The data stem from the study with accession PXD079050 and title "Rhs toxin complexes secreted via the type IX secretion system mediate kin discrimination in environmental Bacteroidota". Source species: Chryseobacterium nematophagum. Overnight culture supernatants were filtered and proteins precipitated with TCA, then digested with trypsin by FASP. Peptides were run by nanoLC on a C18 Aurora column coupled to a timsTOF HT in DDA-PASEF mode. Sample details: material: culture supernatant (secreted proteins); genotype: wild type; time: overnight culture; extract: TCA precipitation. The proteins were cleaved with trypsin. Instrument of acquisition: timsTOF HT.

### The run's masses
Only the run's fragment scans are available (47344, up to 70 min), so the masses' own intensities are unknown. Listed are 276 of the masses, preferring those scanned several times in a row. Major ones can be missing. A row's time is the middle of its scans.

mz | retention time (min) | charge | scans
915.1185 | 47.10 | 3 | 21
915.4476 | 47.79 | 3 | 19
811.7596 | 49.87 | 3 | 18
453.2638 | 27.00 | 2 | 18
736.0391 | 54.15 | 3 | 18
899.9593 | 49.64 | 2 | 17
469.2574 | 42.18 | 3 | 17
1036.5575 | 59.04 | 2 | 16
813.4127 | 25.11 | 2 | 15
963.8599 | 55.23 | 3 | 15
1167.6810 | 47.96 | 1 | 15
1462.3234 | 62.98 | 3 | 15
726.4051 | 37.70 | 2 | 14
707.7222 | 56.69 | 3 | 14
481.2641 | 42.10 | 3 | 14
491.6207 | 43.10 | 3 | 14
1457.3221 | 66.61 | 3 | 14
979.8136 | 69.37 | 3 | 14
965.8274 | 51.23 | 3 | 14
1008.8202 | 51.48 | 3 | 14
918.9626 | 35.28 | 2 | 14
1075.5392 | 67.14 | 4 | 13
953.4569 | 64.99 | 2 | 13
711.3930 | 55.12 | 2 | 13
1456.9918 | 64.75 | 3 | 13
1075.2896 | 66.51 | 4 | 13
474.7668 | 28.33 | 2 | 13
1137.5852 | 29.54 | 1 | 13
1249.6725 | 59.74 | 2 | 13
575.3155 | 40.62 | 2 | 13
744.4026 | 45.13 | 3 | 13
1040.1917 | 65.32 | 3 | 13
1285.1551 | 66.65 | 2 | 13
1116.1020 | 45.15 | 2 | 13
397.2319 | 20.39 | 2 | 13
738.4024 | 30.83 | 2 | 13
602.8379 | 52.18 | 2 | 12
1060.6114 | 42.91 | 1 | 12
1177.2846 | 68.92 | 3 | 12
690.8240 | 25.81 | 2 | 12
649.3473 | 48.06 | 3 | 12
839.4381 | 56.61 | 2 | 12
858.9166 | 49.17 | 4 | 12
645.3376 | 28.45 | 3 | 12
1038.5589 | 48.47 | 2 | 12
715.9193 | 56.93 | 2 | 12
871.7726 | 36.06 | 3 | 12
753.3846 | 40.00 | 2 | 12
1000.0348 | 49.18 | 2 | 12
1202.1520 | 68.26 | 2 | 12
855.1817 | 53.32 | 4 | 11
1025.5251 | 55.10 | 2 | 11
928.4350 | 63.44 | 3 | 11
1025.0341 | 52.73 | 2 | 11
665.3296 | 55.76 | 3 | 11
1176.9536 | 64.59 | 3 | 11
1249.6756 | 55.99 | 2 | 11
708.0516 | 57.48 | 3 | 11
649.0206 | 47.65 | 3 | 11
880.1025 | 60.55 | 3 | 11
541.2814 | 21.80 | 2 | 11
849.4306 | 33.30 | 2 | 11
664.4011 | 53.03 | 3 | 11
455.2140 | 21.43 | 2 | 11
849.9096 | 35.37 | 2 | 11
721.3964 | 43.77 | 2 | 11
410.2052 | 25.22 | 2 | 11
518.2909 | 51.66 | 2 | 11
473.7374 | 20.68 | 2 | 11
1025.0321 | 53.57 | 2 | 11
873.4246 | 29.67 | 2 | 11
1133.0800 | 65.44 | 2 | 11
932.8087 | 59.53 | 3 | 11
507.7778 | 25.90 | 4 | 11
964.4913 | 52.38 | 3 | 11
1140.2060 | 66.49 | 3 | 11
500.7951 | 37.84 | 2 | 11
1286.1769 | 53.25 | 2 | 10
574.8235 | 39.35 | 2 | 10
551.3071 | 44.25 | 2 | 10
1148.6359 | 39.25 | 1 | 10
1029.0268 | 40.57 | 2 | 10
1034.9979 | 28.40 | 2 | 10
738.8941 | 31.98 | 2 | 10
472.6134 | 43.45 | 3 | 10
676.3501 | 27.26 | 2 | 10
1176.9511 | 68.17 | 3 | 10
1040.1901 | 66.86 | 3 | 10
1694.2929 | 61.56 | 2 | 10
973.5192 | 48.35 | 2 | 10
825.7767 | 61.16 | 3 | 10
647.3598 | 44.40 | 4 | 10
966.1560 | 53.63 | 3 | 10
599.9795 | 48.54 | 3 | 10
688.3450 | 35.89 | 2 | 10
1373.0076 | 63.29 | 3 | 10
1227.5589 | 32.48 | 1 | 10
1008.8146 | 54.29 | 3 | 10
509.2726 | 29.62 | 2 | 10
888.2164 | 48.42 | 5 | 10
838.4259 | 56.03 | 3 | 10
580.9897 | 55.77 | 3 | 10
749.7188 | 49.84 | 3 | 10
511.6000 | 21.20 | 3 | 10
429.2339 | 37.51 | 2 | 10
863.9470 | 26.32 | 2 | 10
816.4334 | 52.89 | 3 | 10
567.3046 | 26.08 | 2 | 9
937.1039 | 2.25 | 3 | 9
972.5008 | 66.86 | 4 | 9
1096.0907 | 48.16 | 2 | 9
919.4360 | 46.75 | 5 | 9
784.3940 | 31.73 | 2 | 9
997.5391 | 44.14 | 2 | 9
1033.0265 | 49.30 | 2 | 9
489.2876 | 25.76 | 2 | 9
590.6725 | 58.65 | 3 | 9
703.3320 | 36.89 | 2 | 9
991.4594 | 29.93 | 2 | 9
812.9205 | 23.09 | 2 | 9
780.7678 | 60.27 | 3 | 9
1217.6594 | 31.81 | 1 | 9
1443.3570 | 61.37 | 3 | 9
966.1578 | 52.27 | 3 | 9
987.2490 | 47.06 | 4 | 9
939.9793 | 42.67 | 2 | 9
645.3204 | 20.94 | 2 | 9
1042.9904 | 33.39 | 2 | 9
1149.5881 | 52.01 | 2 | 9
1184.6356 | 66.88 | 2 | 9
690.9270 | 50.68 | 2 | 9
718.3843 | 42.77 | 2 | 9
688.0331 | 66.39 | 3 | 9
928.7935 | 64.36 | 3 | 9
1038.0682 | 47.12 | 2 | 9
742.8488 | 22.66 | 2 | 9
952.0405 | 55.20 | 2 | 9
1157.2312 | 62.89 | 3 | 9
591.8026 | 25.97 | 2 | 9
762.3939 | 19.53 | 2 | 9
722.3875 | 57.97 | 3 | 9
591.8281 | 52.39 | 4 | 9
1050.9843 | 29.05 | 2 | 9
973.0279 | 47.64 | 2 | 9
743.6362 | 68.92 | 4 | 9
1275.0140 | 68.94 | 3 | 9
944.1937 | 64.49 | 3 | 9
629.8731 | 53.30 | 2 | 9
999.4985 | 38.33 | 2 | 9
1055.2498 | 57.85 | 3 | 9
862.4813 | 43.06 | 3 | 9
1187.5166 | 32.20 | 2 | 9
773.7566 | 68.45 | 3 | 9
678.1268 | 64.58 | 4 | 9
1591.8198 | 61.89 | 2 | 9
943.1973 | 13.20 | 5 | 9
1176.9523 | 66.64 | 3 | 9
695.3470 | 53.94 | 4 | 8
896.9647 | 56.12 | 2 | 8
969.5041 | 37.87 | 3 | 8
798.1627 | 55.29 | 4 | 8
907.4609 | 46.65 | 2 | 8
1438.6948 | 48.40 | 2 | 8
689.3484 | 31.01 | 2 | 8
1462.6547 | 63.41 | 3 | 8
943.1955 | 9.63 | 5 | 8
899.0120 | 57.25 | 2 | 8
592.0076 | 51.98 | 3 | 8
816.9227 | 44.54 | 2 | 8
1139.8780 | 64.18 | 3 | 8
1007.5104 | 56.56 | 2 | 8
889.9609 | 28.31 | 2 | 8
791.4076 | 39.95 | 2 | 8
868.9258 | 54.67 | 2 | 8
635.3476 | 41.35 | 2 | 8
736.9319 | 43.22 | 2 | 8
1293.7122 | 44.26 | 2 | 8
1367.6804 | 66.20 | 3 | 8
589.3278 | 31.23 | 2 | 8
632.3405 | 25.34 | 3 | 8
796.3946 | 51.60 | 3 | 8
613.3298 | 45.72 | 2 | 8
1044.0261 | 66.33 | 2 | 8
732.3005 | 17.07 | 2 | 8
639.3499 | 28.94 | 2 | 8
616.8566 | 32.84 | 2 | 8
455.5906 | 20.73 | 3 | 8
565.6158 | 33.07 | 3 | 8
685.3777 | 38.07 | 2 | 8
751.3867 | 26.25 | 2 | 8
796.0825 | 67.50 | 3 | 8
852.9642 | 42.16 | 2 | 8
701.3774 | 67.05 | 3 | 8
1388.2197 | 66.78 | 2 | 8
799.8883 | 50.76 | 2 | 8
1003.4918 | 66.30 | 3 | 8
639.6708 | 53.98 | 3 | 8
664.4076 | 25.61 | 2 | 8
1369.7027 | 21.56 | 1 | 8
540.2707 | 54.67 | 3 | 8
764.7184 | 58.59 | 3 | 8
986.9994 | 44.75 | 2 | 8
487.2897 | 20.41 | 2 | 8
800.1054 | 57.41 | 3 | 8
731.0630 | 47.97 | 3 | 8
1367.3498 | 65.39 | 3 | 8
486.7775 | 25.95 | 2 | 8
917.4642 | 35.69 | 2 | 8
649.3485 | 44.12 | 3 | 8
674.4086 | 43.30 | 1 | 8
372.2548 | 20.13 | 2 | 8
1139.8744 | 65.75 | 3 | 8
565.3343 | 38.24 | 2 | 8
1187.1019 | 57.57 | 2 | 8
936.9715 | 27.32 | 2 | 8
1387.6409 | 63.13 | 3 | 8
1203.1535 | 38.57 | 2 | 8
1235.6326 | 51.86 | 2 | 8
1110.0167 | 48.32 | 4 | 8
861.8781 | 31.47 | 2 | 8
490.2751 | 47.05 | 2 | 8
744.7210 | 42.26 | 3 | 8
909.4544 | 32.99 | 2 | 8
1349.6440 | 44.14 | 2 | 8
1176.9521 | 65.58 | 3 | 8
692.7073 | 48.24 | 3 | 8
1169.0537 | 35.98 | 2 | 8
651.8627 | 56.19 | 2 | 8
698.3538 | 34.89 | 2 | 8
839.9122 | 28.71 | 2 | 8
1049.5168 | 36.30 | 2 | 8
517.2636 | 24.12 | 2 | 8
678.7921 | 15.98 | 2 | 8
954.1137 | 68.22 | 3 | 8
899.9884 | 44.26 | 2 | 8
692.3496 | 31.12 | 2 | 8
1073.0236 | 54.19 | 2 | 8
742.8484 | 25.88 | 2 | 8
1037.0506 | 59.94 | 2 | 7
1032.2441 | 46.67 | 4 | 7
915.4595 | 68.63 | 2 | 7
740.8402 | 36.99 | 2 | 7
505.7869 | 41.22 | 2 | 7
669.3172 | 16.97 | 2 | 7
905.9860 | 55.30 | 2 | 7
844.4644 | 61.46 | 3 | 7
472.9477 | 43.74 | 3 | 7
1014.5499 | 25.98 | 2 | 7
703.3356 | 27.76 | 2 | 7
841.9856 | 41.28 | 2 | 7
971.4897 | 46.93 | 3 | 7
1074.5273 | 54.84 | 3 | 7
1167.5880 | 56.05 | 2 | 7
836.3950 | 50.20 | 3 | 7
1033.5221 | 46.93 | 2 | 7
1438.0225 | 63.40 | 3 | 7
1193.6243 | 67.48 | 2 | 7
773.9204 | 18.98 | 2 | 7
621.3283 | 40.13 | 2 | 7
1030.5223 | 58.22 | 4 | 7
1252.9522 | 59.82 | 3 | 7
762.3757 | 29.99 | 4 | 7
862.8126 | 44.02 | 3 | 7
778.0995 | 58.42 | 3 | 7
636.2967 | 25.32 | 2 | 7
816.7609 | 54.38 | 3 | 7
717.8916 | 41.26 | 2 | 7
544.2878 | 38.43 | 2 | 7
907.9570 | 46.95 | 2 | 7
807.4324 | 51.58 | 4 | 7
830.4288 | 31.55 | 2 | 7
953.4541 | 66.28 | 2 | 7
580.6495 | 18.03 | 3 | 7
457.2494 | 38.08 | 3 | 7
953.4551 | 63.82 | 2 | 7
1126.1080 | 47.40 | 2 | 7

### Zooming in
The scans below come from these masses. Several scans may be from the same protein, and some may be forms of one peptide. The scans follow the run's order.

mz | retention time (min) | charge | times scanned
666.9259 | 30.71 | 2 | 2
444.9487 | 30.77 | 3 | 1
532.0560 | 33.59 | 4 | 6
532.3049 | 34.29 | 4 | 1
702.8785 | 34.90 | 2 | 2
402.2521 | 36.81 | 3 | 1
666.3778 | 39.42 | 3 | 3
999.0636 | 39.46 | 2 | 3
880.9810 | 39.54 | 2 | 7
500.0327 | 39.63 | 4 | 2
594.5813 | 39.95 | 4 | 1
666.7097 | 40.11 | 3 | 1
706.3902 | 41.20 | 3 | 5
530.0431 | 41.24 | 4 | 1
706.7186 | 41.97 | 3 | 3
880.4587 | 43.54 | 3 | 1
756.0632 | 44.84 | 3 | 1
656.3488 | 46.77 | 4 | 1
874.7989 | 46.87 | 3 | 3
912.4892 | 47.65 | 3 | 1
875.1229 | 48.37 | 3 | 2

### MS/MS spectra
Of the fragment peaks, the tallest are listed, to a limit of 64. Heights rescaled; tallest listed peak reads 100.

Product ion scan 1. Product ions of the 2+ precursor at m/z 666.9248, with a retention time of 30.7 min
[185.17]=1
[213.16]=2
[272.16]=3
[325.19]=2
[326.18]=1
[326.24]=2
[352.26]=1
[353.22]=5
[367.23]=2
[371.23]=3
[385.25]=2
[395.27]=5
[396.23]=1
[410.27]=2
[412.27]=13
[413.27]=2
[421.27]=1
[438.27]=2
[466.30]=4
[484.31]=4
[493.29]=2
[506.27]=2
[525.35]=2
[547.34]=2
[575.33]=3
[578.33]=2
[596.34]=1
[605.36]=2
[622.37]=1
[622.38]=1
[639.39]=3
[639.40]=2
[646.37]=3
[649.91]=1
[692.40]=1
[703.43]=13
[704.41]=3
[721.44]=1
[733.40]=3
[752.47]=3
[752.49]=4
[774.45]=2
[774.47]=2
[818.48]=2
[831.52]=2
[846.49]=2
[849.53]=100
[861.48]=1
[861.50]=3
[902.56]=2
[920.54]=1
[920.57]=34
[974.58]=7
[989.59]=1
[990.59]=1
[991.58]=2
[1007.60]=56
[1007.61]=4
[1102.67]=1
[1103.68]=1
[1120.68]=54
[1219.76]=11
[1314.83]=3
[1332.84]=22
Peak identities:
ion	m/z
y(3)+ +HKK	412.27
y(4)+ +I	525.35
y(5)+ +N	639.39
y(6)+ +L	752.47
y(7)+ +P	849.53
y(8)+ +A	920.57
y(9)+ +S	1007.60
y(10)+ +L	1120.68
y(11)+ +V	1219.76
b(2)+ +LV	213.16
b(3)+ +L	326.24
b(5)+ +SA	484.31
y(5)-NH3+	622.37
y(9)-H2O+	989.59
y(9)-NH3+	990.59
y(10)-H2O+	1102.67
b(4)-H2O+	395.27
b(5)-H2O+	466.30
a(2)+	185.17
precursor+	1332.84
int LSA	272.16
int PLN	325.19
int VLSA	371.23
int APLN	396.23
int PLNI	438.27
int NIHK	493.29
int PLNIH	575.33
int PLNIHK	703.43
y(10)-H2O+ 13C	1103.68
Proposed peptide: LVLSAPLNIHKK
How sure: high
From: T9SS C-terminal target domain-containing protein (D1632_17690, A0A3M7L7F5)

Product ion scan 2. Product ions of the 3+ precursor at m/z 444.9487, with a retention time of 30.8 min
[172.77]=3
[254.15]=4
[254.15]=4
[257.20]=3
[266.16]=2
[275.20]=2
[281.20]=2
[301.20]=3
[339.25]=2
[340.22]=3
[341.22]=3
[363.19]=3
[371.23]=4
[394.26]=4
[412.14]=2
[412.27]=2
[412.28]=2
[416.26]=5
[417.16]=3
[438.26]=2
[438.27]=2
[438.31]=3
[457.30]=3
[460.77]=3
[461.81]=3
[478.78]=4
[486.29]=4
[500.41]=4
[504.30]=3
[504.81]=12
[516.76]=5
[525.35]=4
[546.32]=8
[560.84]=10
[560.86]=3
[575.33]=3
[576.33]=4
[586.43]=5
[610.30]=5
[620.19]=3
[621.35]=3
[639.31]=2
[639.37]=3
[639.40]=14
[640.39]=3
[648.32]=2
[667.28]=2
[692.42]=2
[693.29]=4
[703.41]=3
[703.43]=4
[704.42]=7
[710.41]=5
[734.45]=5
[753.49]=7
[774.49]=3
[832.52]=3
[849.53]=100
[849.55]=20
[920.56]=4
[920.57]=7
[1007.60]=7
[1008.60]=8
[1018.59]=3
The same neutral mass as scan 1, at another charge and at about the same time. The peaks in common include scan 1's y(3)+, y(4)+, y(5)+, y(7)+, y(8)+ and y(9)+.
Peak identities:
ion	m/z
y(2)+ +KK	275.20
y(3)+ +H	412.27
y(4)+ +I	525.35
y(5)+ +N	639.40
y(7)+ +PL	849.53
y(8)+ +A	920.56
y(9)+ +S	1007.60
y(9)++	504.30
y(10)++ +L	560.84
y(3)-H2O+	394.26
y(7)-NH3+	832.52
int LNI	341.22
int PLNIH	575.33
y(9)+ 13C	1008.60
Proposed peptide: LVLSAPLNIHKK
How sure: high
From: T9SS C-terminal target domain-containing protein (D1632_17690, A0A3M7L7F5)

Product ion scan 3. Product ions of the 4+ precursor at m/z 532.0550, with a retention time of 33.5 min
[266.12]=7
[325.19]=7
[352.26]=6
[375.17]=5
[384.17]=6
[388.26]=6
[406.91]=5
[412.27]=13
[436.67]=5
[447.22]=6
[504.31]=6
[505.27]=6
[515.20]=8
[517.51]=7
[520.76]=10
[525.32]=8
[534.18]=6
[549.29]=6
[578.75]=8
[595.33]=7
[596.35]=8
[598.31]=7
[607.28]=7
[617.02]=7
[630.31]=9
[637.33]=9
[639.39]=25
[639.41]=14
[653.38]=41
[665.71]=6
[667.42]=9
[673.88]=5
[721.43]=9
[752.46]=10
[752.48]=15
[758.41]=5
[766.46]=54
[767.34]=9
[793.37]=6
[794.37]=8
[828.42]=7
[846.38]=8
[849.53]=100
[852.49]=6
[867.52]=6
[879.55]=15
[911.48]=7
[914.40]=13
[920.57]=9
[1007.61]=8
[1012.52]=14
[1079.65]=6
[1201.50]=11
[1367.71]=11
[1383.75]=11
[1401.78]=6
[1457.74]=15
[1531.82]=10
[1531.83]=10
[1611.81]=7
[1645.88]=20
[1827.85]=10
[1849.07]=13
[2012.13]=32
Compared with scan 1, the neutral mass is about 792.36 Da heavier. Recurring here: that scan's y(3)+, y(5)+, y(6)+, y(7)+, y(8)+ and y(9)+. Moved by the same mass: that scan's y(11)+ to 2012.13 (y(18)+ here).
Peak identities:
ion	m/z
y(3)+ +HKK	412.27
y(5)+ +NI	639.39
y(6)+ +L	752.48
y(7)+ +P	849.53
y(8)+ +A	920.57
y(9)+ +S	1007.61
y(9)++	504.31
y(16)++	867.52
y(17)+ +D	1849.07
y(17)+++	617.02
y(18)+ +Y	2012.13
b(7)+	793.37
Proposed peptide: IYDESGKLVLSAPLNIHKK
How sure: high
From: T9SS C-terminal target domain-containing protein (D1632_17690, A0A3M7L7F5)

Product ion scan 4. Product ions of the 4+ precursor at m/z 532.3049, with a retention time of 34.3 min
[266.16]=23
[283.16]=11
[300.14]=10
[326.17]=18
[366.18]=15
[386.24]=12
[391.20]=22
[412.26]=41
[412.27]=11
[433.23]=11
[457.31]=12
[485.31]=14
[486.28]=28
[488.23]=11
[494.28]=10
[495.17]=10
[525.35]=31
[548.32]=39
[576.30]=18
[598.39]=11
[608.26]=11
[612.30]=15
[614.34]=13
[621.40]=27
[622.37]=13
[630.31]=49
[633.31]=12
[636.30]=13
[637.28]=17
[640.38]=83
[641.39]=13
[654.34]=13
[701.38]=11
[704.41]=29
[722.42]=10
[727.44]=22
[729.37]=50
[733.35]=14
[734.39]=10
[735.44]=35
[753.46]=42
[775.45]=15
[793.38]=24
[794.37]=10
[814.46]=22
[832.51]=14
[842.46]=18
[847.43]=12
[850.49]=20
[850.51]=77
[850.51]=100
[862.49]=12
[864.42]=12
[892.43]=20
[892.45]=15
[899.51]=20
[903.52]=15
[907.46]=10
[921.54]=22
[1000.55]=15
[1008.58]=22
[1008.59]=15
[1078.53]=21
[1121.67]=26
Relative to scan 3, this peptide measures about 1.00 Da heavier. The peaks in common include scan 3's b(7)+ and y(3)+. Moved by the same mass: that scan's y(5)+ to 640.38, y(7)+ to 850.51.
Peak identities:
ion	m/z
y(3)+ +HKK	412.26
y(4)+ +I	525.35
y(5)+ +N[Deamidated]	640.38
y(6)+ +L	753.46
y(7)+ +P	850.51
y(8)+ +A	921.54
y(9)+ +S	1008.58
y(10)+ +L	1121.67
b(5)+	608.26
b(7)+ +GK	793.38
int PLN[Deamidated]	326.17
int N[Deamidated]IH	366.18
int SGKL	386.24
int YDES	495.17
int PLN[Deamidated]IHK	704.41
Proposed peptide: IYDESGKLVLSAPLN[Deamidated]IHKK
How sure: high
From: T9SS C-terminal target domain-containing protein (D1632_17690, A0A3M7L7F5)

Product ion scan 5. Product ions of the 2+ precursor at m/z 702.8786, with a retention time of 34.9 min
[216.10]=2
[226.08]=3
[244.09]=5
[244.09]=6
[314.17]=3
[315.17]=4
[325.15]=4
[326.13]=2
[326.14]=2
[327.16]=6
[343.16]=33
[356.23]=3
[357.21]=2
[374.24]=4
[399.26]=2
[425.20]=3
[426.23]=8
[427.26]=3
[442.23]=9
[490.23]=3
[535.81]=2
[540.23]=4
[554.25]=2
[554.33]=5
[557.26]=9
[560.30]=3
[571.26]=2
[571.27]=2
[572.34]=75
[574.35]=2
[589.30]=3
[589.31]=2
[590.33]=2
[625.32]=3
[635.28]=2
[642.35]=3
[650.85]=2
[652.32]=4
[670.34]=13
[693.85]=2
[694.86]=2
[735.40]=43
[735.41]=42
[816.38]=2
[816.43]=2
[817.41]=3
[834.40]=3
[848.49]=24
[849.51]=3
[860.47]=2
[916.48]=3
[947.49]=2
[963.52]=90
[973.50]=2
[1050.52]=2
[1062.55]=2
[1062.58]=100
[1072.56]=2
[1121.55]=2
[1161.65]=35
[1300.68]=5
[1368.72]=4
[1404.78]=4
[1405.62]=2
Peak identities:
ion	m/z
y(3)+ +QVK	374.24
y(5)+ +PT	572.34
y(6)+ +Y	735.40
y(7)+ +I	848.49
y(8)+ +D	963.52
y(9)+ +V	1062.58
y(10)+ +V	1161.65
b(2)+ +NE	244.09
b(3)+ +V	343.16
b(4)+ +V	442.23
b(5)+ +D	557.26
b(6)+ +I	670.34
y(3)-H2O+	356.23
y(3)-NH3+	357.21
y(5)-H2O+	554.33
b(2)-H2O+	226.08
b(3)-H2O+	325.15
b(3)-NH3+	326.13
b(4)-NH3+	425.20
b(5)-NH3+	540.23
b(6)-H2O+	652.32
b(7)-NH3+	816.38
a(2)+	216.10
a(3)+	315.17
a(6)+	642.35
int VVD	314.17
int PTQV	426.23
int VVDI	427.26
int YPTQ	490.23
Proposed peptide: NEVVDIYPTQVK
How sure: high
From: T9SS C-terminal target domain-containing protein (D1632_17690, A0A3M7L7F5)

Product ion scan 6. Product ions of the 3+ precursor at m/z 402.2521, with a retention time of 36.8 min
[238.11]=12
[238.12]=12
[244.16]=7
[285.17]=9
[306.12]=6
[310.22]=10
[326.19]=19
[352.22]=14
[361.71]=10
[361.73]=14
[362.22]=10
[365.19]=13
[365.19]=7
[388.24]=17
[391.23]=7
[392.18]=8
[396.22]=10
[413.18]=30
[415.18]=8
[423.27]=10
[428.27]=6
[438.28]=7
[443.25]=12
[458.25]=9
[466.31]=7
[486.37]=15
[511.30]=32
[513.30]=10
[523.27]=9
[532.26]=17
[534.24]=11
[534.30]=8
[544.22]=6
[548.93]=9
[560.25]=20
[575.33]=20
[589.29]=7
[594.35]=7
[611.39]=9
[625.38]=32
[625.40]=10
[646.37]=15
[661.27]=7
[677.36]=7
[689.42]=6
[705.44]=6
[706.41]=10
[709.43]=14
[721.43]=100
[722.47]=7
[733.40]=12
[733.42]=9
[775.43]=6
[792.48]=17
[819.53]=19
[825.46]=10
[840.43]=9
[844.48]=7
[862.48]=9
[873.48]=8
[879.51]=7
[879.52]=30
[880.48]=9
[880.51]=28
Relative to scan 2, the neutral mass is about 128.09 Da lighter. Shifted by that mass: scan 2's y(5)+ to 511.30 (y(4)+ here), y(7)+ to 721.43 (y(6)+ here), y(8)+ to 792.48 (y(7)+ here), y(9)+ to 879.51 (y(8)+ here).
Peak identities:
ion	m/z
y(4)+	511.30
y(6)+ +PL	721.43
y(7)+ +A	792.48
y(8)+ +S	879.51
y(8)-NH3+	862.48
b(5)-H2O+	466.31
int NIH	365.19
int APLN	396.22
Proposed peptide: LVLSAPLNIHK
How sure: fairly high
From: T9SS C-terminal target domain-containing protein (D1632_17690, A0A3M7L7F5)

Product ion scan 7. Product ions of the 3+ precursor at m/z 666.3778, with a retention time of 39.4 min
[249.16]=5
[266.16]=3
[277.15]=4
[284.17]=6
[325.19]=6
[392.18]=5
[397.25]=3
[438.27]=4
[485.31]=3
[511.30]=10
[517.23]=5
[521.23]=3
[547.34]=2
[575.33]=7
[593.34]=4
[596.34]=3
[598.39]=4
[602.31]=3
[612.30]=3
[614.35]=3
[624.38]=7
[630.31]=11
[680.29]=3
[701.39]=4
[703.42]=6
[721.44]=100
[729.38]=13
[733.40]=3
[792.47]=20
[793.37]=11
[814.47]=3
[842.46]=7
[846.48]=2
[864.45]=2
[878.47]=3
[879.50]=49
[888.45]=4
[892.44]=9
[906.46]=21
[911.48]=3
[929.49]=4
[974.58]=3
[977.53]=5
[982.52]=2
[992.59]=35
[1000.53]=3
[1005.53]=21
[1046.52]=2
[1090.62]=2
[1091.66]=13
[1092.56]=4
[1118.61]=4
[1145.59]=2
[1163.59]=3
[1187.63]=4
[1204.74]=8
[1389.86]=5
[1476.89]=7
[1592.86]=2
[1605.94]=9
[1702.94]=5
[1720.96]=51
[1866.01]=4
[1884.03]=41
Compared with scan 3, the neutral mass is about 128.08 Da lighter. The peaks in common include that scan's b(7)+. Moved by the same mass: scan 3's y(5)+ to 511.30 (y(4)+ here), y(7)+ to 721.44 (y(6)+ here), y(8)+ to 792.47 (y(7)+ here), y(17)+ to 1720.96 (y(16)+ here), y(18)+ to 1884.03 (y(17)+ here).
Peak identities:
ion	m/z
y(2)+ +HK	284.17
y(3)+ +I	397.25
y(4)+ +N	511.30
y(5)+ +L	624.38
y(6)+ +P	721.44
y(7)+ +A	792.47
y(8)+ +S	879.50
y(9)+ +L	992.59
y(10)+ +V	1091.66
y(11)+ +L	1204.74
y(13)+ +GK	1389.86
y(14)+ +S	1476.89
y(15)+ +E	1605.94
y(16)+ +D	1720.96
y(17)+ +Y	1884.03
b(2)+ +IY	277.15
b(3)+ +D	392.18
b(4)+ +E	521.23
b(7)+ +SGK	793.37
b(8)+ +L	906.46
b(9)+ +V	1005.53
b(10)+ +L	1118.61
y(2)-H2O+	266.16
y(9)-H2O+	974.58
y(16)-H2O+	1702.94
y(17)-H2O+	1866.01
b(8)-H2O+	888.45
b(11)-H2O+	1187.63
a(2)+	249.16
a(8)+	878.47
a(9)+	977.53
a(10)+	1090.62
int PLN	325.19
int PLNI	438.27
int PLNIH	575.33
Proposed peptide: IYDESGKLVLSAPLNIHK
How sure: high
From: T9SS C-terminal target domain-containing protein (D1632_17690, A0A3M7L7F5)

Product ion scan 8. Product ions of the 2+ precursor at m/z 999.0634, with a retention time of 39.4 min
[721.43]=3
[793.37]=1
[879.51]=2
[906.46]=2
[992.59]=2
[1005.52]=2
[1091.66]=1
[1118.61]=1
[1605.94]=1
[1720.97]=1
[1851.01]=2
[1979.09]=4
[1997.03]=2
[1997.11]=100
The same neutral mass as scan 7, in a different charge state and at about the same time. Recurring here: scan 7's b(9)+, b(10)+, y(6)+, y(8)+, y(9)+, y(10)+, y(15)+ and y(16)+.
Peak identities:
ion	m/z
y(6)+	721.43
y(8)+ +SA	879.51
y(9)+ +L	992.59
y(10)+ +V	1091.66
y(15)+	1605.94
y(16)+ +D	1720.97
b(7)+	793.37
b(8)+ +L	906.46
b(9)+ +V	1005.52
b(10)+ +L	1118.61
b(17)+	1851.01
precursor+	1997.11
Proposed peptide: IYDESGKLVLSAPLNIHK
How sure: fairly high
From: T9SS C-terminal target domain-containing protein (D1632_17690, A0A3M7L7F5)

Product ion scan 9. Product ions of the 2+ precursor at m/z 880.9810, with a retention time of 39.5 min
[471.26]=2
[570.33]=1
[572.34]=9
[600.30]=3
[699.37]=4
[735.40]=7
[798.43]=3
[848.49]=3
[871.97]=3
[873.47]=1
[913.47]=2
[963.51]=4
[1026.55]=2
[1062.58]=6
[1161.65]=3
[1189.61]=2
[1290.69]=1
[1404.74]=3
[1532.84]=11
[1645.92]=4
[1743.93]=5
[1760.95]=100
Compared with scan 5, the neutral mass is about 356.20 Da heavier. Shared peaks include that scan's y(5)+, y(6)+, y(7)+, y(8)+, y(9)+ and y(10)+. Moved by the same mass: scan 5's b(2)+ to 600.30 (b(5)+ here), b(3)+ to 699.37 (b(6)+ here), b(4)+ to 798.43 (b(7)+ here), b(5)+ to 913.47 (b(8)+ here), b(6)+ to 1026.55 (b(9)+ here).
Peak identities:
ion	m/z
y(5)+	572.34
y(6)+ +Y	735.40
y(7)+ +I	848.49
y(8)+ +D	963.51
y(9)+ +V	1062.58
y(10)+ +V	1161.65
y(11)+ +E	1290.69
y(12)+ +N	1404.74
y(13)+ +K	1532.84
y(14)+ +I	1645.92
b(4)+	471.26
b(5)+ +E	600.30
b(6)+ +V	699.37
b(7)+ +V	798.43
b(8)+ +D	913.47
b(9)+ +I	1026.55
b(10)+ +Y	1189.61
precursor-H2O++	871.97
precursor+	1760.95
Proposed peptide: DIKNEVVDIYPTQVK
How sure: high
From: T9SS C-terminal target domain-containing protein (D1632_17690, A0A3M7L7F5)

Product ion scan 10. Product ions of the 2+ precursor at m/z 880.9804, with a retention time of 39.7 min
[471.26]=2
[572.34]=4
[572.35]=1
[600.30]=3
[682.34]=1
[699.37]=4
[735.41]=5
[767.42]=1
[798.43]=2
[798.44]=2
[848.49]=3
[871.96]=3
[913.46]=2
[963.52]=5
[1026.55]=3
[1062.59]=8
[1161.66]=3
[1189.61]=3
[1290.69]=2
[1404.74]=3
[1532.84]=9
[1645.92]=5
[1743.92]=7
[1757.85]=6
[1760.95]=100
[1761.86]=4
The same precursor as scan 9 and at about the same time. The peaks in common include scan 9's y(7)+, y(8)+, y(9)+, y(10)+, y(11)+, y(12)+, y(13)+ and y(14)+.
Peak identities:
ion	m/z
y(5)+	572.34
y(6)+ +Y	735.41
y(7)+ +I	848.49
y(8)+ +D	963.52
y(9)+ +V	1062.59
y(10)+ +V	1161.66
y(11)+ +E	1290.69
y(12)+ +N	1404.74
y(13)+ +K	1532.84
y(14)+ +I	1645.92
b(4)+	471.26
b(5)+ +E	600.30
b(6)+ +V	699.37
b(7)+ +V	798.43
b(8)+ +D	913.46
b(9)+ +I	1026.55
b(10)+ +Y	1189.61
b(6)-NH3+	682.34
precursor+	1760.95
Proposed peptide: DIKNEVVDIYPTQVK
How sure: high
From: T9SS C-terminal target domain-containing protein (D1632_17690, A0A3M7L7F5)

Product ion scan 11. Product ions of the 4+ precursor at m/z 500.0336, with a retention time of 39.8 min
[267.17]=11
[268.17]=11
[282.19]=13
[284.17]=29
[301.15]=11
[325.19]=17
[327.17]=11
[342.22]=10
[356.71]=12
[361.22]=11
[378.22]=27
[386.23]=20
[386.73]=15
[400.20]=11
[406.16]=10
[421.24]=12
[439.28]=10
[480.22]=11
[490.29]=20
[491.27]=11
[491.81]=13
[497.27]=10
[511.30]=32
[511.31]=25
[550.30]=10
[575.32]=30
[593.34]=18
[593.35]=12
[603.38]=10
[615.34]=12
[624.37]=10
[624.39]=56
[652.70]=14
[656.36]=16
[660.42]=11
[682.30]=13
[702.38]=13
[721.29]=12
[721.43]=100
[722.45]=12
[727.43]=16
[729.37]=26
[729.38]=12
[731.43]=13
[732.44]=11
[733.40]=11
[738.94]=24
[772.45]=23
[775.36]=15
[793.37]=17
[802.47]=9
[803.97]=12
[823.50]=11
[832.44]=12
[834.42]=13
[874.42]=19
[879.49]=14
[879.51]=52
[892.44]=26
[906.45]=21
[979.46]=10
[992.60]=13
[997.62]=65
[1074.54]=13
Same neutral mass as scan 7, at another charge and at about the same time. The peaks in common include scan 7's b(7)+, b(8)+, y(2)+, y(4)+, y(5)+, y(6)+, y(8)+ and y(9)+.
Peak identities:
ion	m/z
y(2)+ +HK	284.17
y(4)+ +NI	511.30
y(5)+ +L	624.39
y(6)+ +P	721.43
y(6)++	361.22
y(8)+ +SA	879.51
y(9)+ +L	992.60
y(14)++	738.94
b(7)+	793.37
b(8)+ +L	906.45
b(7)-H2O+	775.36
int PLN	325.19
Proposed peptide: IYDESGKLVLSAPLNIHK
How sure: high
From: T9SS C-terminal target domain-containing protein (D1632_17690, A0A3M7L7F5)

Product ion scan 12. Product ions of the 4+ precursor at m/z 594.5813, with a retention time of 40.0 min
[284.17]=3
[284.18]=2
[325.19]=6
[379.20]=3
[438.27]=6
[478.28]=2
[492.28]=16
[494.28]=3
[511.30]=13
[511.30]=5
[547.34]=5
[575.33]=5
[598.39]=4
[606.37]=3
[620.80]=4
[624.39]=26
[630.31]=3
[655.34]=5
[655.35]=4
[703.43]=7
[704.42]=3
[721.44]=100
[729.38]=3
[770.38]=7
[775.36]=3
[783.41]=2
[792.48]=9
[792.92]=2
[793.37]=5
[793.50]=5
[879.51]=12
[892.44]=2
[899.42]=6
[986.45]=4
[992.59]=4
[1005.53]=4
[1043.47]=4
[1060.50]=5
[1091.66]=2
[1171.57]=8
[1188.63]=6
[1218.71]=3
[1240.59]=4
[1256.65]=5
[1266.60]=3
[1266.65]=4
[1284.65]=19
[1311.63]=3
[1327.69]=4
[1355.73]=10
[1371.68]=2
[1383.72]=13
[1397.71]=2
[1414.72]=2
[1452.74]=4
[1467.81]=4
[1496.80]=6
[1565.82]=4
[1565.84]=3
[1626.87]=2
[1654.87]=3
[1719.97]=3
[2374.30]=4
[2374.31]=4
Compared with scan 8, this peptide measures about 378.18 Da heavier. The peaks in common include scan 8's y(6)+, y(8)+, y(9)+ and y(10)+. Shifted by that mass: that scan's b(7)+ to 1171.57 (b(10)+ here), b(8)+ to 1284.65 (b(11)+ here), b(9)+ to 1383.72 (b(12)+ here), b(10)+ to 1496.80 (b(13)+ here).
Peak identities:
ion	m/z
y(2)+ +HK	284.17
y(4)+ +NI	511.30
y(5)+ +L	624.39
y(6)+ +P	721.44
y(7)+ +A	792.48
y(8)+ +S	879.51
y(9)+ +L	992.59
y(10)+ +V	1091.66
b(3)+ +SYK	379.20
b(4)+ +I	492.28
b(5)+ +Y	655.34
b(6)+ +D	770.38
b(7)+ +E	899.42
b(8)+ +S	986.45
b(9)+ +G	1043.47
b(10)+ +K	1171.57
b(11)+ +L	1284.65
b(12)+ +V	1383.72
b(13)+ +L	1496.80
b(15)+ +SA	1654.87
y(6)-NH3+	704.42
b(11)-H2O+	1266.65
b(14)-H2O+	1565.82
a(11)+	1256.65
a(12)+	1355.73
a(15)+	1626.87
int PLN	325.19
int PLNI	438.27
int LNIH	478.28
int PLNIH	575.33
Proposed peptide: SYKIYDESGKLVLSAPLNIHK
How sure: high
From: T9SS C-terminal target domain-containing protein (D1632_17690, A0A3M7L7F5)

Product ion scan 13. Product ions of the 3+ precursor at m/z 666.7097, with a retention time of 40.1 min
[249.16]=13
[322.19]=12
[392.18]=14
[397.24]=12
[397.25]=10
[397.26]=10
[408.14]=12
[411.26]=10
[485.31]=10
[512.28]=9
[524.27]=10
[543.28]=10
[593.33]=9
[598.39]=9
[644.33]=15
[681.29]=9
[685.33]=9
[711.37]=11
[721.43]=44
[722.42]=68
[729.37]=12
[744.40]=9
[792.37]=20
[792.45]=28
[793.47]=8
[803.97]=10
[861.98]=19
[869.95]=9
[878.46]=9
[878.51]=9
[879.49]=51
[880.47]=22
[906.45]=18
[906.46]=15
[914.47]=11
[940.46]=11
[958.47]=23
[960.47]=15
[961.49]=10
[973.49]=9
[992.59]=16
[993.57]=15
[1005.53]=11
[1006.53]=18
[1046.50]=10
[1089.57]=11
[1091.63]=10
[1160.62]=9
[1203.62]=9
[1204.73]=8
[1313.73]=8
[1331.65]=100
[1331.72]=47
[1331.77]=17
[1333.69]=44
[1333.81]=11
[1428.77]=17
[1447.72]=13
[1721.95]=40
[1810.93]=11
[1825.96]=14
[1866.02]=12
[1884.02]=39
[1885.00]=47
Peak identities:
ion	m/z
y(3)+ +IHK	397.25
y(6)+ +PLN	721.43
y(8)+ +SA	879.49
y(9)+ +L	992.59
y(11)+ +LV	1204.73
y(17)+	1884.02
b(3)+ +IYD	392.18
b(8)+	906.46
b(9)+ +V	1005.53
y(17)-H2O+	1866.02
a(2)+	249.16
a(8)+	878.46
int YDE	408.14
b(9)+ 13C	1006.53
Proposed peptide: IYDESGKLVLSAPLNIHK picked at isotope +1
How sure: low
Alternatives: IYDESGKLVLSAPLN[Deamidated]IHK (very low)
The extra dalton could be deamidation or an isotope peak.
From: T9SS C-terminal target domain-containing protein (D1632_17690, A0A3M7L7F5)

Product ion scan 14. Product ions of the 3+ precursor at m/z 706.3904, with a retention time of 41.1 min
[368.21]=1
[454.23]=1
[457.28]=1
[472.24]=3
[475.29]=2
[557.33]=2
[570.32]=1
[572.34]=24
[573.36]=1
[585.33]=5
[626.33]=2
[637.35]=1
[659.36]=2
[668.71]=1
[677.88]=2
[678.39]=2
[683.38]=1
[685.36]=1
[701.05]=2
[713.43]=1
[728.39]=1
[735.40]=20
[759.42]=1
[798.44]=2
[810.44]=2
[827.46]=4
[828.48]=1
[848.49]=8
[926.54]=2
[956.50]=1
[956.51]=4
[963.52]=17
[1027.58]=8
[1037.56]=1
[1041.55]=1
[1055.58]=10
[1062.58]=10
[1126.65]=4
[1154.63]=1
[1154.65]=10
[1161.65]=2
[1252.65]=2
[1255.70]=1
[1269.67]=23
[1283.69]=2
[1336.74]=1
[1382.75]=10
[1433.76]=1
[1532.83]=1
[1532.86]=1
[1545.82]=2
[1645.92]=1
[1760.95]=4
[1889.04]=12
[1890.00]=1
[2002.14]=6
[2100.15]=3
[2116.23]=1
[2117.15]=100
Relative to scan 9, the neutral mass is about 356.20 Da heavier. Recurring here: scan 9's y(5)+, y(6)+, y(7)+, y(8)+, y(9)+, y(10)+, y(13)+ and y(14)+. Shifted by that mass: scan 9's b(4)+ to 827.46 (b(7)+ here), b(5)+ to 956.50 (b(8)+ here), b(6)+ to 1055.58 (b(9)+ here), b(7)+ to 1154.65 (b(10)+ here), b(8)+ to 1269.67 (b(11)+ here).
Peak identities:
ion	m/z
y(4)+	475.29
y(5)+ +P	572.34
y(6)+ +Y	735.40
y(6)++	368.21
y(7)+ +I	848.49
y(8)+ +D	963.52
y(9)+ +V	1062.58
y(10)+ +V	1161.65
y(13)+ +KNE	1532.83
y(14)+ +I	1645.92
y(15)+ +D	1760.95
y(16)+ +K	1889.04
y(17)+ +I	2002.14
b(4)+	472.24
b(5)+ +I	585.33
b(6)+ +K	713.43
b(7)+ +N	827.46
b(8)+ +E	956.50
b(9)+ +V	1055.58
b(10)+ +V	1154.65
b(11)+ +D	1269.67
b(12)+ +I	1382.75
b(13)+ +Y	1545.82
y(4)-H2O+	457.28
b(4)-H2O+	454.23
b(7)-NH3+	810.44
b(9)-H2O+	1037.56
b(11)-NH3+	1252.65
b(11)-H2O++	626.33
b(12)-NH3++	683.38
a(5)+	557.33
a(9)+	1027.58
a(10)+	1126.65
precursor+	2117.15
Proposed peptide: DIKDIKNEVVDIYPTQVK
How sure: high
From: T9SS C-terminal target domain-containing protein (D1632_17690, A0A3M7L7F5)

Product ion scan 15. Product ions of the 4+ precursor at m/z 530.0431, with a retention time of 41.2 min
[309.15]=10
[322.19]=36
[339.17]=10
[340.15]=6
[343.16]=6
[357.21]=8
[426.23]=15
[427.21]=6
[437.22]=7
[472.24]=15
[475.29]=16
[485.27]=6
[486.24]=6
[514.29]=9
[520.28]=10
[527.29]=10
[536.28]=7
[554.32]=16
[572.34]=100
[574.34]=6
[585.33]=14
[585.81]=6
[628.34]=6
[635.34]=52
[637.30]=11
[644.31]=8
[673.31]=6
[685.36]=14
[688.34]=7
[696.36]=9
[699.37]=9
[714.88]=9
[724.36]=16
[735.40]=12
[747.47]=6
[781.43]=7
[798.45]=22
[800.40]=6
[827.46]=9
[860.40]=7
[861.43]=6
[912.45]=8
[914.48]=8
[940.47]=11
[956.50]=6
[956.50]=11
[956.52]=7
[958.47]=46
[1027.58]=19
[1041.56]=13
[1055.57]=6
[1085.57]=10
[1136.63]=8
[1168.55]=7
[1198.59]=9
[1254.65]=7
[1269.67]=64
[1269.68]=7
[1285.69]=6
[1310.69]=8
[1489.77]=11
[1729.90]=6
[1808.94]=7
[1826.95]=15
Same neutral mass as scan 14, at another charge and at about the same time. Shared peaks include scan 14's b(5)+, b(7)+, b(8)+, b(9)+, b(11)+, y(4)+, y(5)+ and y(6)+.
Peak identities:
ion	m/z
y(4)+	475.29
y(5)+ +P	572.34
y(6)+ +Y	735.40
b(3)+ +DIK	357.21
b(4)+ +D	472.24
b(5)+ +I	585.33
b(7)+ +KN	827.46
b(8)+ +E	956.50
b(9)+ +V	1055.57
b(11)+ +VD	1269.67
b(11)++	635.34
y(5)-H2O+	554.32
b(10)-H2O+	1136.63
a(9)+	1027.58
int NEV	343.16
int PTQV	426.23
int IKNE	485.27
Proposed peptide: DIKDIKNEVVDIYPTQVK
How sure: high
From: T9SS C-terminal target domain-containing protein (D1632_17690, A0A3M7L7F5)

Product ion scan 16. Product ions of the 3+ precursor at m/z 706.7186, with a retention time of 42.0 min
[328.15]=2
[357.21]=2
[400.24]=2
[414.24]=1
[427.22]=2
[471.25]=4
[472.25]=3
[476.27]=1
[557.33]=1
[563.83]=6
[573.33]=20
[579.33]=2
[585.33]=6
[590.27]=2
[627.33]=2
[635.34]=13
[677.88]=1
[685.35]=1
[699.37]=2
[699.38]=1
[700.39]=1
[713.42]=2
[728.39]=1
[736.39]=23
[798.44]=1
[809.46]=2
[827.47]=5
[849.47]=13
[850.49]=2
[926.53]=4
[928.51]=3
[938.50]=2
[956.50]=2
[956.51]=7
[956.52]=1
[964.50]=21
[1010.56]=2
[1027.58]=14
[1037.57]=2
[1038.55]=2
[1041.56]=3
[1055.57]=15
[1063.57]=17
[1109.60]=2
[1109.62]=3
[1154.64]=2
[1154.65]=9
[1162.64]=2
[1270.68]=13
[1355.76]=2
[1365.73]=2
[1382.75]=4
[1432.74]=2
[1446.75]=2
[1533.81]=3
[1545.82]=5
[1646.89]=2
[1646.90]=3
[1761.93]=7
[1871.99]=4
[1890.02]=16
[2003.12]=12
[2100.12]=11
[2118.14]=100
Relative to scan 14, the neutral mass is about 0.98 Da heavier. Recurring here: that scan's b(5)+, b(6)+, b(7)+, b(8)+, b(9)+, b(10)+, b(12)+ and b(13)+. Shifted by that mass: that scan's y(4)+ to 476.27, y(5)+ to 573.33, y(6)+ to 736.39, y(7)+ to 849.47, y(8)+ to 964.50.
Peak identities:
ion	m/z
y(4)+	476.27
y(5)+ +P	573.33
y(6)+ +Y	736.39
y(7)+ +I	849.47
y(8)+ +D	964.50
y(9)+ +V	1063.57
y(10)+ +V	1162.64
y(13)+ +KNE	1533.81
y(14)+ +I	1646.90
y(15)+ +D	1761.93
y(16)+ +K	1890.02
y(17)+ +I	2003.12
b(3)+ +DIK	357.21
b(4)+ +D	472.25
b(5)+ +I	585.33
b(6)+ +K	713.42
b(7)+ +N	827.47
b(7)++	414.24
b(8)+ +E	956.51
b(9)+ +V	1055.57
b(10)+ +V	1154.64
b(11)++ +D	635.34
b(12)+ +I	1382.75
b(13)+ +Y	1545.82
y(16)-H2O+	1871.99
b(7)-H2O+	809.46
b(8)-H2O+	938.50
b(9)-H2O+	1037.57
b(9)-NH3+	1038.55
b(12)-NH3+	1365.73
a(5)+	557.33
a(8)+	928.51
a(9)+	1027.58
precursor+	2118.14
int PTQ[Deamidated]	328.15
int PTQ[Deamidated]V	427.22
int DIKN	471.25
Proposed peptide: DIKDIKNEVVDIYPTQ[Deamidated]VK
How sure: fairly high
From: T9SS C-terminal target domain-containing protein (D1632_17690, A0A3M7L7F5)

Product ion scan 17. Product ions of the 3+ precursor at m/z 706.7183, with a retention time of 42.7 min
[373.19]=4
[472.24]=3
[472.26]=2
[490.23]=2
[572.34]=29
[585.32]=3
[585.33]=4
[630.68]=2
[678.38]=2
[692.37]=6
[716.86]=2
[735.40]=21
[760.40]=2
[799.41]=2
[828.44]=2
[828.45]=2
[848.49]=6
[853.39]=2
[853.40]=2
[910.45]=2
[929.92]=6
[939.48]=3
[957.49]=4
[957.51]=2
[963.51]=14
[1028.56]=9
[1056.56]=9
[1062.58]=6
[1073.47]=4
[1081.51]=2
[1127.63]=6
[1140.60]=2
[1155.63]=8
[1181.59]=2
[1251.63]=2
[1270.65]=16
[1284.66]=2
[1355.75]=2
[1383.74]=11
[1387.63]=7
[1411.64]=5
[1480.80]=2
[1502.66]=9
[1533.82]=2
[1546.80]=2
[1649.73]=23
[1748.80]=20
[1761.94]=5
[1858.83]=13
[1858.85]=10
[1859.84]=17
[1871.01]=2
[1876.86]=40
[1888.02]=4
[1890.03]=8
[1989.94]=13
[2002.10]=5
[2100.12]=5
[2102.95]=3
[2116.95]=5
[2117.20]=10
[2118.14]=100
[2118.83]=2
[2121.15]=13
Same precursor as scan 16. A modification may sit on another residue here, which would move the fragments between the two sites. Shared peaks include that scan's b(4)+, b(5)+, y(13)+, y(15)+ and y(16)+.
Peak identities:
ion	m/z
y(5)+	572.34
y(6)+ +Y	735.40
y(7)+ +I	848.49
y(8)+ +D	963.51
y(9)+ +V	1062.58
y(13)+	1533.82
y(15)+ +DI	1761.94
y(16)+ +K	1890.03
y(16)+++	630.68
b(4)+	472.24
b(5)+ +I	585.33
b(7)+ +KN[Deamidated]	828.45
b(8)+ +E	957.49
b(9)+ +V	1056.56
b(10)+ +V	1155.63
b(11)+ +D	1270.65
b(12)+ +I	1383.74
b(12)++	692.37
b(13)+ +Y	1546.80
b(8)-H2O+	939.48
a(9)+	1028.56
a(10)+	1127.63
a(12)+	1355.75
precursor+	2118.14
Proposed peptide: DIKDIKN[Deamidated]EVVDIYPTQVK
How sure: high
From: T9SS C-terminal target domain-containing protein (D1632_17690, A0A3M7L7F5)

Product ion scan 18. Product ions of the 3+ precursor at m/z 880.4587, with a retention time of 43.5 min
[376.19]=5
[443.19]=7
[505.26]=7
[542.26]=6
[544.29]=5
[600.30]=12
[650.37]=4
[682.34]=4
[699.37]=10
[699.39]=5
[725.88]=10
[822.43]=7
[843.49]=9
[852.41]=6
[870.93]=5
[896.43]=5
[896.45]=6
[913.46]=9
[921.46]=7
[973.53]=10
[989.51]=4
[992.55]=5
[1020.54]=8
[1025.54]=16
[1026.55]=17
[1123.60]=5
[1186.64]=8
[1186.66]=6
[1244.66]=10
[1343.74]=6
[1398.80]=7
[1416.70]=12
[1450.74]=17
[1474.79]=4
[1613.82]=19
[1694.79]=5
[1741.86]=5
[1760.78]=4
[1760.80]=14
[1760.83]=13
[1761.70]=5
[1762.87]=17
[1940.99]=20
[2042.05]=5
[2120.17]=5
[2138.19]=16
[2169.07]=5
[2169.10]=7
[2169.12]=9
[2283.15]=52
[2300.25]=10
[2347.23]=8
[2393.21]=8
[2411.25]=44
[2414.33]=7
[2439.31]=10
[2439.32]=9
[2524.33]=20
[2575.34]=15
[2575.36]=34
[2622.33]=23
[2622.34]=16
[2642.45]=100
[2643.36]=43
Compared with scan 9, this peptide measures about 878.41 Da heavier. The peaks in common include scan 9's b(5)+, b(6)+, b(8)+ and b(9)+. Shifted by that mass: scan 9's y(5)+ to 1450.74 (y(13)+ here), y(6)+ to 1613.82 (y(14)+ here), y(9)+ to 1940.99 (y(17)+ here), y(11)+ to 2169.10 (y(19)+ here), y(12)+ to 2283.15 (y(20)+ here).
Peak identities:
ion	m/z
y(6)+	682.34
y(10)+	1123.60
y(13)+ +PTQ[Deamidated]	1450.74
y(13)++	725.88
y(14)+ +Y	1613.82
y(16)++ +DI	921.46
y(17)+ +V	1940.99
y(18)++ +V	1020.54
y(19)+ +E	2169.10
y(20)+ +N	2283.15
y(21)+ +K	2411.25
y(22)+ +I	2524.33
b(5)+	600.30
b(6)+ +V	699.37
b(8)+ +VD	913.46
b(9)+ +I	1026.55
y(21)-CH4SO+	2347.23
y(21)-H2O+	2393.21
b(9)-NH3++	505.26
Proposed peptide: DIKNEVVDIYPTQ[Deamidated]VKDVM[Oxidation]TISSK
How sure: fairly high
From: T9SS C-terminal target domain-containing protein (D1632_17690, A0A3M7L7F5)

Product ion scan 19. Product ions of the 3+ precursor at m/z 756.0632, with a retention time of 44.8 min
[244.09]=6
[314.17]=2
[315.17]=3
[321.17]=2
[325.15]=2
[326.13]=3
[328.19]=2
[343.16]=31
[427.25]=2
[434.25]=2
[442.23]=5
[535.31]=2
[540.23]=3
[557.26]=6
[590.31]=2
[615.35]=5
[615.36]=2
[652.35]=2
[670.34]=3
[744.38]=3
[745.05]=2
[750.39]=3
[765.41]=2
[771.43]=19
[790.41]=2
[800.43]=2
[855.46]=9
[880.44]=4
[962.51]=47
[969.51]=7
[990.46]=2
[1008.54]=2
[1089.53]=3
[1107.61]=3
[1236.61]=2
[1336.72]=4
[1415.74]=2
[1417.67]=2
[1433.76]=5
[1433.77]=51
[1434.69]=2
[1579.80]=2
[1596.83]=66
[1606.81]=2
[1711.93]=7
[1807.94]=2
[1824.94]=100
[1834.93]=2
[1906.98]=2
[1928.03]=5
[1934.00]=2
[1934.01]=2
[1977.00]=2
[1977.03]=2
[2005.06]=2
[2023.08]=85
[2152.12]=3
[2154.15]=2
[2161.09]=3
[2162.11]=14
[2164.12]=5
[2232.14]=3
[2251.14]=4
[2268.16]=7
Compared with scan 5, this peptide measures about 861.43 Da heavier. Shared peaks include scan 5's b(2)+, b(3)+, b(4)+, b(5)+ and b(6)+. Moved by the same mass: that scan's y(5)+ to 1433.77 (y(13)+ here), y(6)+ to 1596.83 (y(14)+ here), y(8)+ to 1824.94 (y(16)+ here), y(10)+ to 2023.08 (y(18)+ here).
Peak identities:
ion	m/z
y(3)+ +SSK	321.17
y(5)+ +TI	535.31
y(7)+ +VM	765.41
y(8)+ +D	880.44
y(9)+ +K	1008.54
y(10)+ +V	1107.61
y(12)+ +TQ	1336.72
y(13)+ +P	1433.77
y(14)+ +Y	1596.83
y(15)++ +I	855.46
y(16)+ +D	1824.94
y(17)++ +V	962.51
y(18)+ +V	2023.08
y(19)+ +E	2152.12
b(2)+ +NE	244.09
b(3)+ +V	343.16
b(4)+ +V	442.23
b(5)+ +D	557.26
b(6)+ +I	670.34
y(14)-NH3+	1579.80
y(17)-NH3+	1906.98
y(18)-H2O+	2005.06
b(3)-H2O+	325.15
b(3)-NH3+	326.13
b(5)-NH3+	540.23
a(3)+	315.17
precursor-NH3+++	750.39
int VVD	314.17
int EVV	328.19
int VVDI	427.25
Proposed peptide: NEVVDIYPTQVKDVMTISSK
How sure: high
From: T9SS C-terminal target domain-containing protein (D1632_17690, A0A3M7L7F5)

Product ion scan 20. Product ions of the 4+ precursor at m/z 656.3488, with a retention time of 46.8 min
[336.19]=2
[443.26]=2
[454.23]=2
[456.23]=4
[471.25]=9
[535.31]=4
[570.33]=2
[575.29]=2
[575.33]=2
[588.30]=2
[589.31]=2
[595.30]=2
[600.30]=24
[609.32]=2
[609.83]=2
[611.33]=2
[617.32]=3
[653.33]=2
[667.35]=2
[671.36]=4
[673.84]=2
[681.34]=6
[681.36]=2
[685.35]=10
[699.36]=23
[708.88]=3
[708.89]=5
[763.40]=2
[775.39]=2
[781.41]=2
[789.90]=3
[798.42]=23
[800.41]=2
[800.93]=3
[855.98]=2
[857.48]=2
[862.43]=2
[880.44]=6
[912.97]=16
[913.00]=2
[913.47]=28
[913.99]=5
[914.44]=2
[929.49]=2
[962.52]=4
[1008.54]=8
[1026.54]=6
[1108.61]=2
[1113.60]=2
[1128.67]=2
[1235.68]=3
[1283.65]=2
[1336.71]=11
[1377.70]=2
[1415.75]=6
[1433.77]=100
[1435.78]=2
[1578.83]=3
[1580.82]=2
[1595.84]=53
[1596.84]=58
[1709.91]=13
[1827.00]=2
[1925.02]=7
Against scan 19, the neutral mass is about 356.20 Da heavier. Shared peaks include that scan's y(5)+, y(8)+, y(9)+, y(12)+, y(13)+, y(14)+ and y(17)++. Shifted by that mass: scan 19's b(2)+ to 600.30 (b(5)+ here), b(3)+ to 699.36 (b(6)+ here), b(4)+ to 798.42 (b(7)+ here), b(5)+ to 913.47 (b(8)+ here), b(6)+ to 1026.54 (b(9)+ here).
Peak identities:
ion	m/z
y(5)+	535.31
y(8)+ +DVM	880.44
y(9)+ +K	1008.54
y(11)+ +QV	1235.68
y(12)+ +T	1336.71
y(13)+ +P	1433.77
y(14)+ +Y	1596.84
y(15)+ +I	1709.91
y(16)++ +D	912.97
y(17)++ +V	962.52
b(4)+	471.25
b(5)+ +E	600.30
b(6)+ +V	699.36
b(7)+ +V	798.42
b(8)+ +D	913.47
b(9)+ +I	1026.54
b(10)++ +Y	595.30
b(16)++	929.49
y(8)-H2O+	862.43
y(11)-H2O++	609.32
y(11)-NH3++	609.83
y(13)-H2O+	1415.75
y(13)-NH3++	708.88
y(14)-H2O+	1578.83
y(14)-H2O++	789.90
b(4)-NH3+	454.23
b(6)-H2O+	681.36
b(7)-NH3+	781.41
b(12)-H2O++	685.35
a(4)+	443.26
Proposed peptide: DIKNEVVDIYPTQVKDVMTISSK
How sure: high
From: T9SS C-terminal target domain-containing protein (D1632_17690, A0A3M7L7F5)

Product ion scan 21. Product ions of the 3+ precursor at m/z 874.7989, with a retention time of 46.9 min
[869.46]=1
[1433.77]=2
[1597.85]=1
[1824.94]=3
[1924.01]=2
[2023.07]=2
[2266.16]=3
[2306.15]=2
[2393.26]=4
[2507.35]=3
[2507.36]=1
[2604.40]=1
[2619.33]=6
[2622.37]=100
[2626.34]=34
Compared with scan 19, this peptide measures about 356.21 Da heavier. The peaks in common include that scan's y(13)+, y(16)+ and y(18)+.
Peak identities:
ion	m/z
y(13)+	1433.77
y(16)+ +DIY	1824.94
y(17)+ +V	1924.01
y(18)+ +V	2023.07
y(20)+ +NE	2266.16
y(22)+ +IK	2507.35
precursor+	2622.37
Proposed peptide: DIKNEVVDIYPTQVKDVMTISSK
How sure: fairly high
From: T9SS C-terminal target domain-containing protein (D1632_17690, A0A3M7L7F5)

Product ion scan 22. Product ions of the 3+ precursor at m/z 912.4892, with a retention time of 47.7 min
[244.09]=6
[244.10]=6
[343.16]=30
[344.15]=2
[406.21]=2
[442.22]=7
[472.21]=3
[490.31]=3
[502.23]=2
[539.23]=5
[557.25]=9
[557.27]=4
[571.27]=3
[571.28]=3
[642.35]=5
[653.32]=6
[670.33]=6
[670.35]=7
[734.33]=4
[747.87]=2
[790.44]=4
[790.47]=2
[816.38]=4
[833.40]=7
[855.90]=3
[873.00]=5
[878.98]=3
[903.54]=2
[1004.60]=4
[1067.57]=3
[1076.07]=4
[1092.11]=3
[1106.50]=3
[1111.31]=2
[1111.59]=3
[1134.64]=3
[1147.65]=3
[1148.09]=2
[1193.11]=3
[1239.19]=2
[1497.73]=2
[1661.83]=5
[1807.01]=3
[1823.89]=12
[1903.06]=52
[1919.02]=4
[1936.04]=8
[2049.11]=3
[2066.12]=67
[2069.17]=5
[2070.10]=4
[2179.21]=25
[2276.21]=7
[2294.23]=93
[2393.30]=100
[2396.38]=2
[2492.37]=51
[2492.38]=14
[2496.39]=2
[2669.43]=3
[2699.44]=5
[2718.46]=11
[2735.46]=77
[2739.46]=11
Relative to scan 19, this peptide measures about 469.28 Da heavier. The peaks in common include scan 19's b(2)+, b(3)+, b(4)+, b(5)+ and b(6)+. Moved by the same mass: scan 19's y(3)+ to 790.47 (y(7)+ here), y(5)+ to 1004.60 (y(9)+ here), y(13)+ to 1903.06 (y(17)+ here), y(14)+ to 2066.12 (y(18)+ here), y(16)+ to 2294.23 (y(20)+ here).
Peak identities:
ion	m/z
y(7)+	790.47
y(9)+ +TI	1004.60
y(17)+	1903.06
y(18)+ +Y	2066.12
y(19)+ +I	2179.21
y(20)+ +D	2294.23
y(21)+ +V	2393.30
y(22)+ +V	2492.37
b(2)+ +NE	244.09
b(3)+ +V	343.16
b(4)+ +V	442.22
b(5)+ +D	557.25
b(6)+ +I	670.35
b(7)+ +Y	833.40
y(18)-NH3+	2049.11
y(20)-H2O+	2276.21
b(6)-NH3+	653.32
b(7)-NH3+	816.38
a(6)+	642.35
precursor+	2735.46
Proposed peptide: NEVVDIYPTQVKDVMTISSKEVLK
How sure: fairly high
From: T9SS C-terminal target domain-containing protein (D1632_17690, A0A3M7L7F5)

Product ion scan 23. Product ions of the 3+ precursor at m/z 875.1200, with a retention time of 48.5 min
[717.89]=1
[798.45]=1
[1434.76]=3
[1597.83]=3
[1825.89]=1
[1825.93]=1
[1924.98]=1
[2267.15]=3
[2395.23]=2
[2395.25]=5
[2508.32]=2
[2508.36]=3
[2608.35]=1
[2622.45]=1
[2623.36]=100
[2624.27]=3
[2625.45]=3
Compared with scan 21, this peptide measures about 0.96 Da heavier. Moved by the same mass: that scan's y(13)+ to 1434.76, y(16)+ to 1825.93, y(17)+ to 1924.98, y(20)+ to 2267.15, y(22)+ to 2508.32.
Peak identities:
ion	m/z
y(13)+	1434.76
y(13)++	717.89
y(14)+ +Y	1597.83
y(16)+ +DI	1825.93
y(17)+ +V	1924.98
y(20)+ +NEV	2267.15
y(21)+ +K	2395.25
y(22)+ +I	2508.32
b(7)+	798.45
precursor+	2623.36
Proposed peptide: DIKNEVVDIYPTQ[Deamidated]VKDVMTISSK
How sure: medium
From: T9SS C-terminal target domain-containing protein (D1632_17690, A0A3M7L7F5), if the peptide is right

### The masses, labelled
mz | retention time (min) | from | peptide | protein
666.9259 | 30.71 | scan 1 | LVLSAPLNIHKK | T9SS C-terminal target domain-containing protein (A0A3M7L7F5)
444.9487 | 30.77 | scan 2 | LVLSAPLNIHKK | T9SS C-terminal target domain-containing protein (A0A3M7L7F5)
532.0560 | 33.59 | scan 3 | IYDESGKLVLSAPLNIHKK | T9SS C-terminal target domain-containing protein (A0A3M7L7F5)
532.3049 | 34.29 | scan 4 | IYDESGKLVLSAPLN[Deamidated]IHKK | T9SS C-terminal target domain-containing protein (A0A3M7L7F5)
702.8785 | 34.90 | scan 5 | NEVVDIYPTQVK | T9SS C-terminal target domain-containing protein (A0A3M7L7F5)
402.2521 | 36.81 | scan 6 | LVLSAPLNIHK | T9SS C-terminal target domain-containing protein (A0A3M7L7F5)
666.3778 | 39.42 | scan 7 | IYDESGKLVLSAPLNIHK | T9SS C-terminal target domain-containing protein (A0A3M7L7F5)
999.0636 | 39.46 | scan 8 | IYDESGKLVLSAPLNIHK | T9SS C-terminal target domain-containing protein (A0A3M7L7F5)
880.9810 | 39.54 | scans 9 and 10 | DIKNEVVDIYPTQVK | T9SS C-terminal target domain-containing protein (A0A3M7L7F5)
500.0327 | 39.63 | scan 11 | IYDESGKLVLSAPLNIHK | T9SS C-terminal target domain-containing protein (A0A3M7L7F5)
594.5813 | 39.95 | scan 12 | SYKIYDESGKLVLSAPLNIHK | T9SS C-terminal target domain-containing protein (A0A3M7L7F5)
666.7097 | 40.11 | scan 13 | IYDESGKLVLSAPLNIHK picked at isotope +1 (uncertain) | T9SS C-terminal target domain-containing protein (A0A3M7L7F5)
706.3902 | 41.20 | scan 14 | DIKDIKNEVVDIYPTQVK | T9SS C-terminal target domain-containing protein (A0A3M7L7F5)
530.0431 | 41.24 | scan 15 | DIKDIKNEVVDIYPTQVK | T9SS C-terminal target domain-containing protein (A0A3M7L7F5)
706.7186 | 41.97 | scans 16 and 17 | DIKDIKN[Deamidated]EVVDIYPTQVK | T9SS C-terminal target domain-containing protein (A0A3M7L7F5)
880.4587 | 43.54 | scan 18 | DIKNEVVDIYPTQ[Deamidated]VKDVM[Oxidation]TISSK | T9SS C-terminal target domain-containing protein (A0A3M7L7F5)
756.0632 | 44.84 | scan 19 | NEVVDIYPTQVKDVMTISSK | T9SS C-terminal target domain-containing protein (A0A3M7L7F5)
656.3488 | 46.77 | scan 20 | DIKNEVVDIYPTQVKDVMTISSK | T9SS C-terminal target domain-containing protein (A0A3M7L7F5)
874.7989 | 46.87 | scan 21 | DIKNEVVDIYPTQVKDVMTISSK | T9SS C-terminal target domain-containing protein (A0A3M7L7F5)
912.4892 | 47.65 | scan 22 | NEVVDIYPTQVKDVMTISSKEVLK | T9SS C-terminal target domain-containing protein (A0A3M7L7F5)
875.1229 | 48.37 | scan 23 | DIKNEVVDIYPTQ[Deamidated]VKDVMTISSK (uncertain) | T9SS C-terminal target domain-containing protein (A0A3M7L7F5), if the peptide is right

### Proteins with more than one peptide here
- Scans 1, 2, 3, 4, 5, 6, 7, 8, 9, 10, 11, 12, 13, 14, 15, 16, 17, 18, 19, 20, 21 and 22: 11 peptides of T9SS C-terminal target domain-containing protein (D1632_17690, A0A3M7L7F5). These scans cover residues 194-245 of its 275 residues. Scan 23 may belong here too.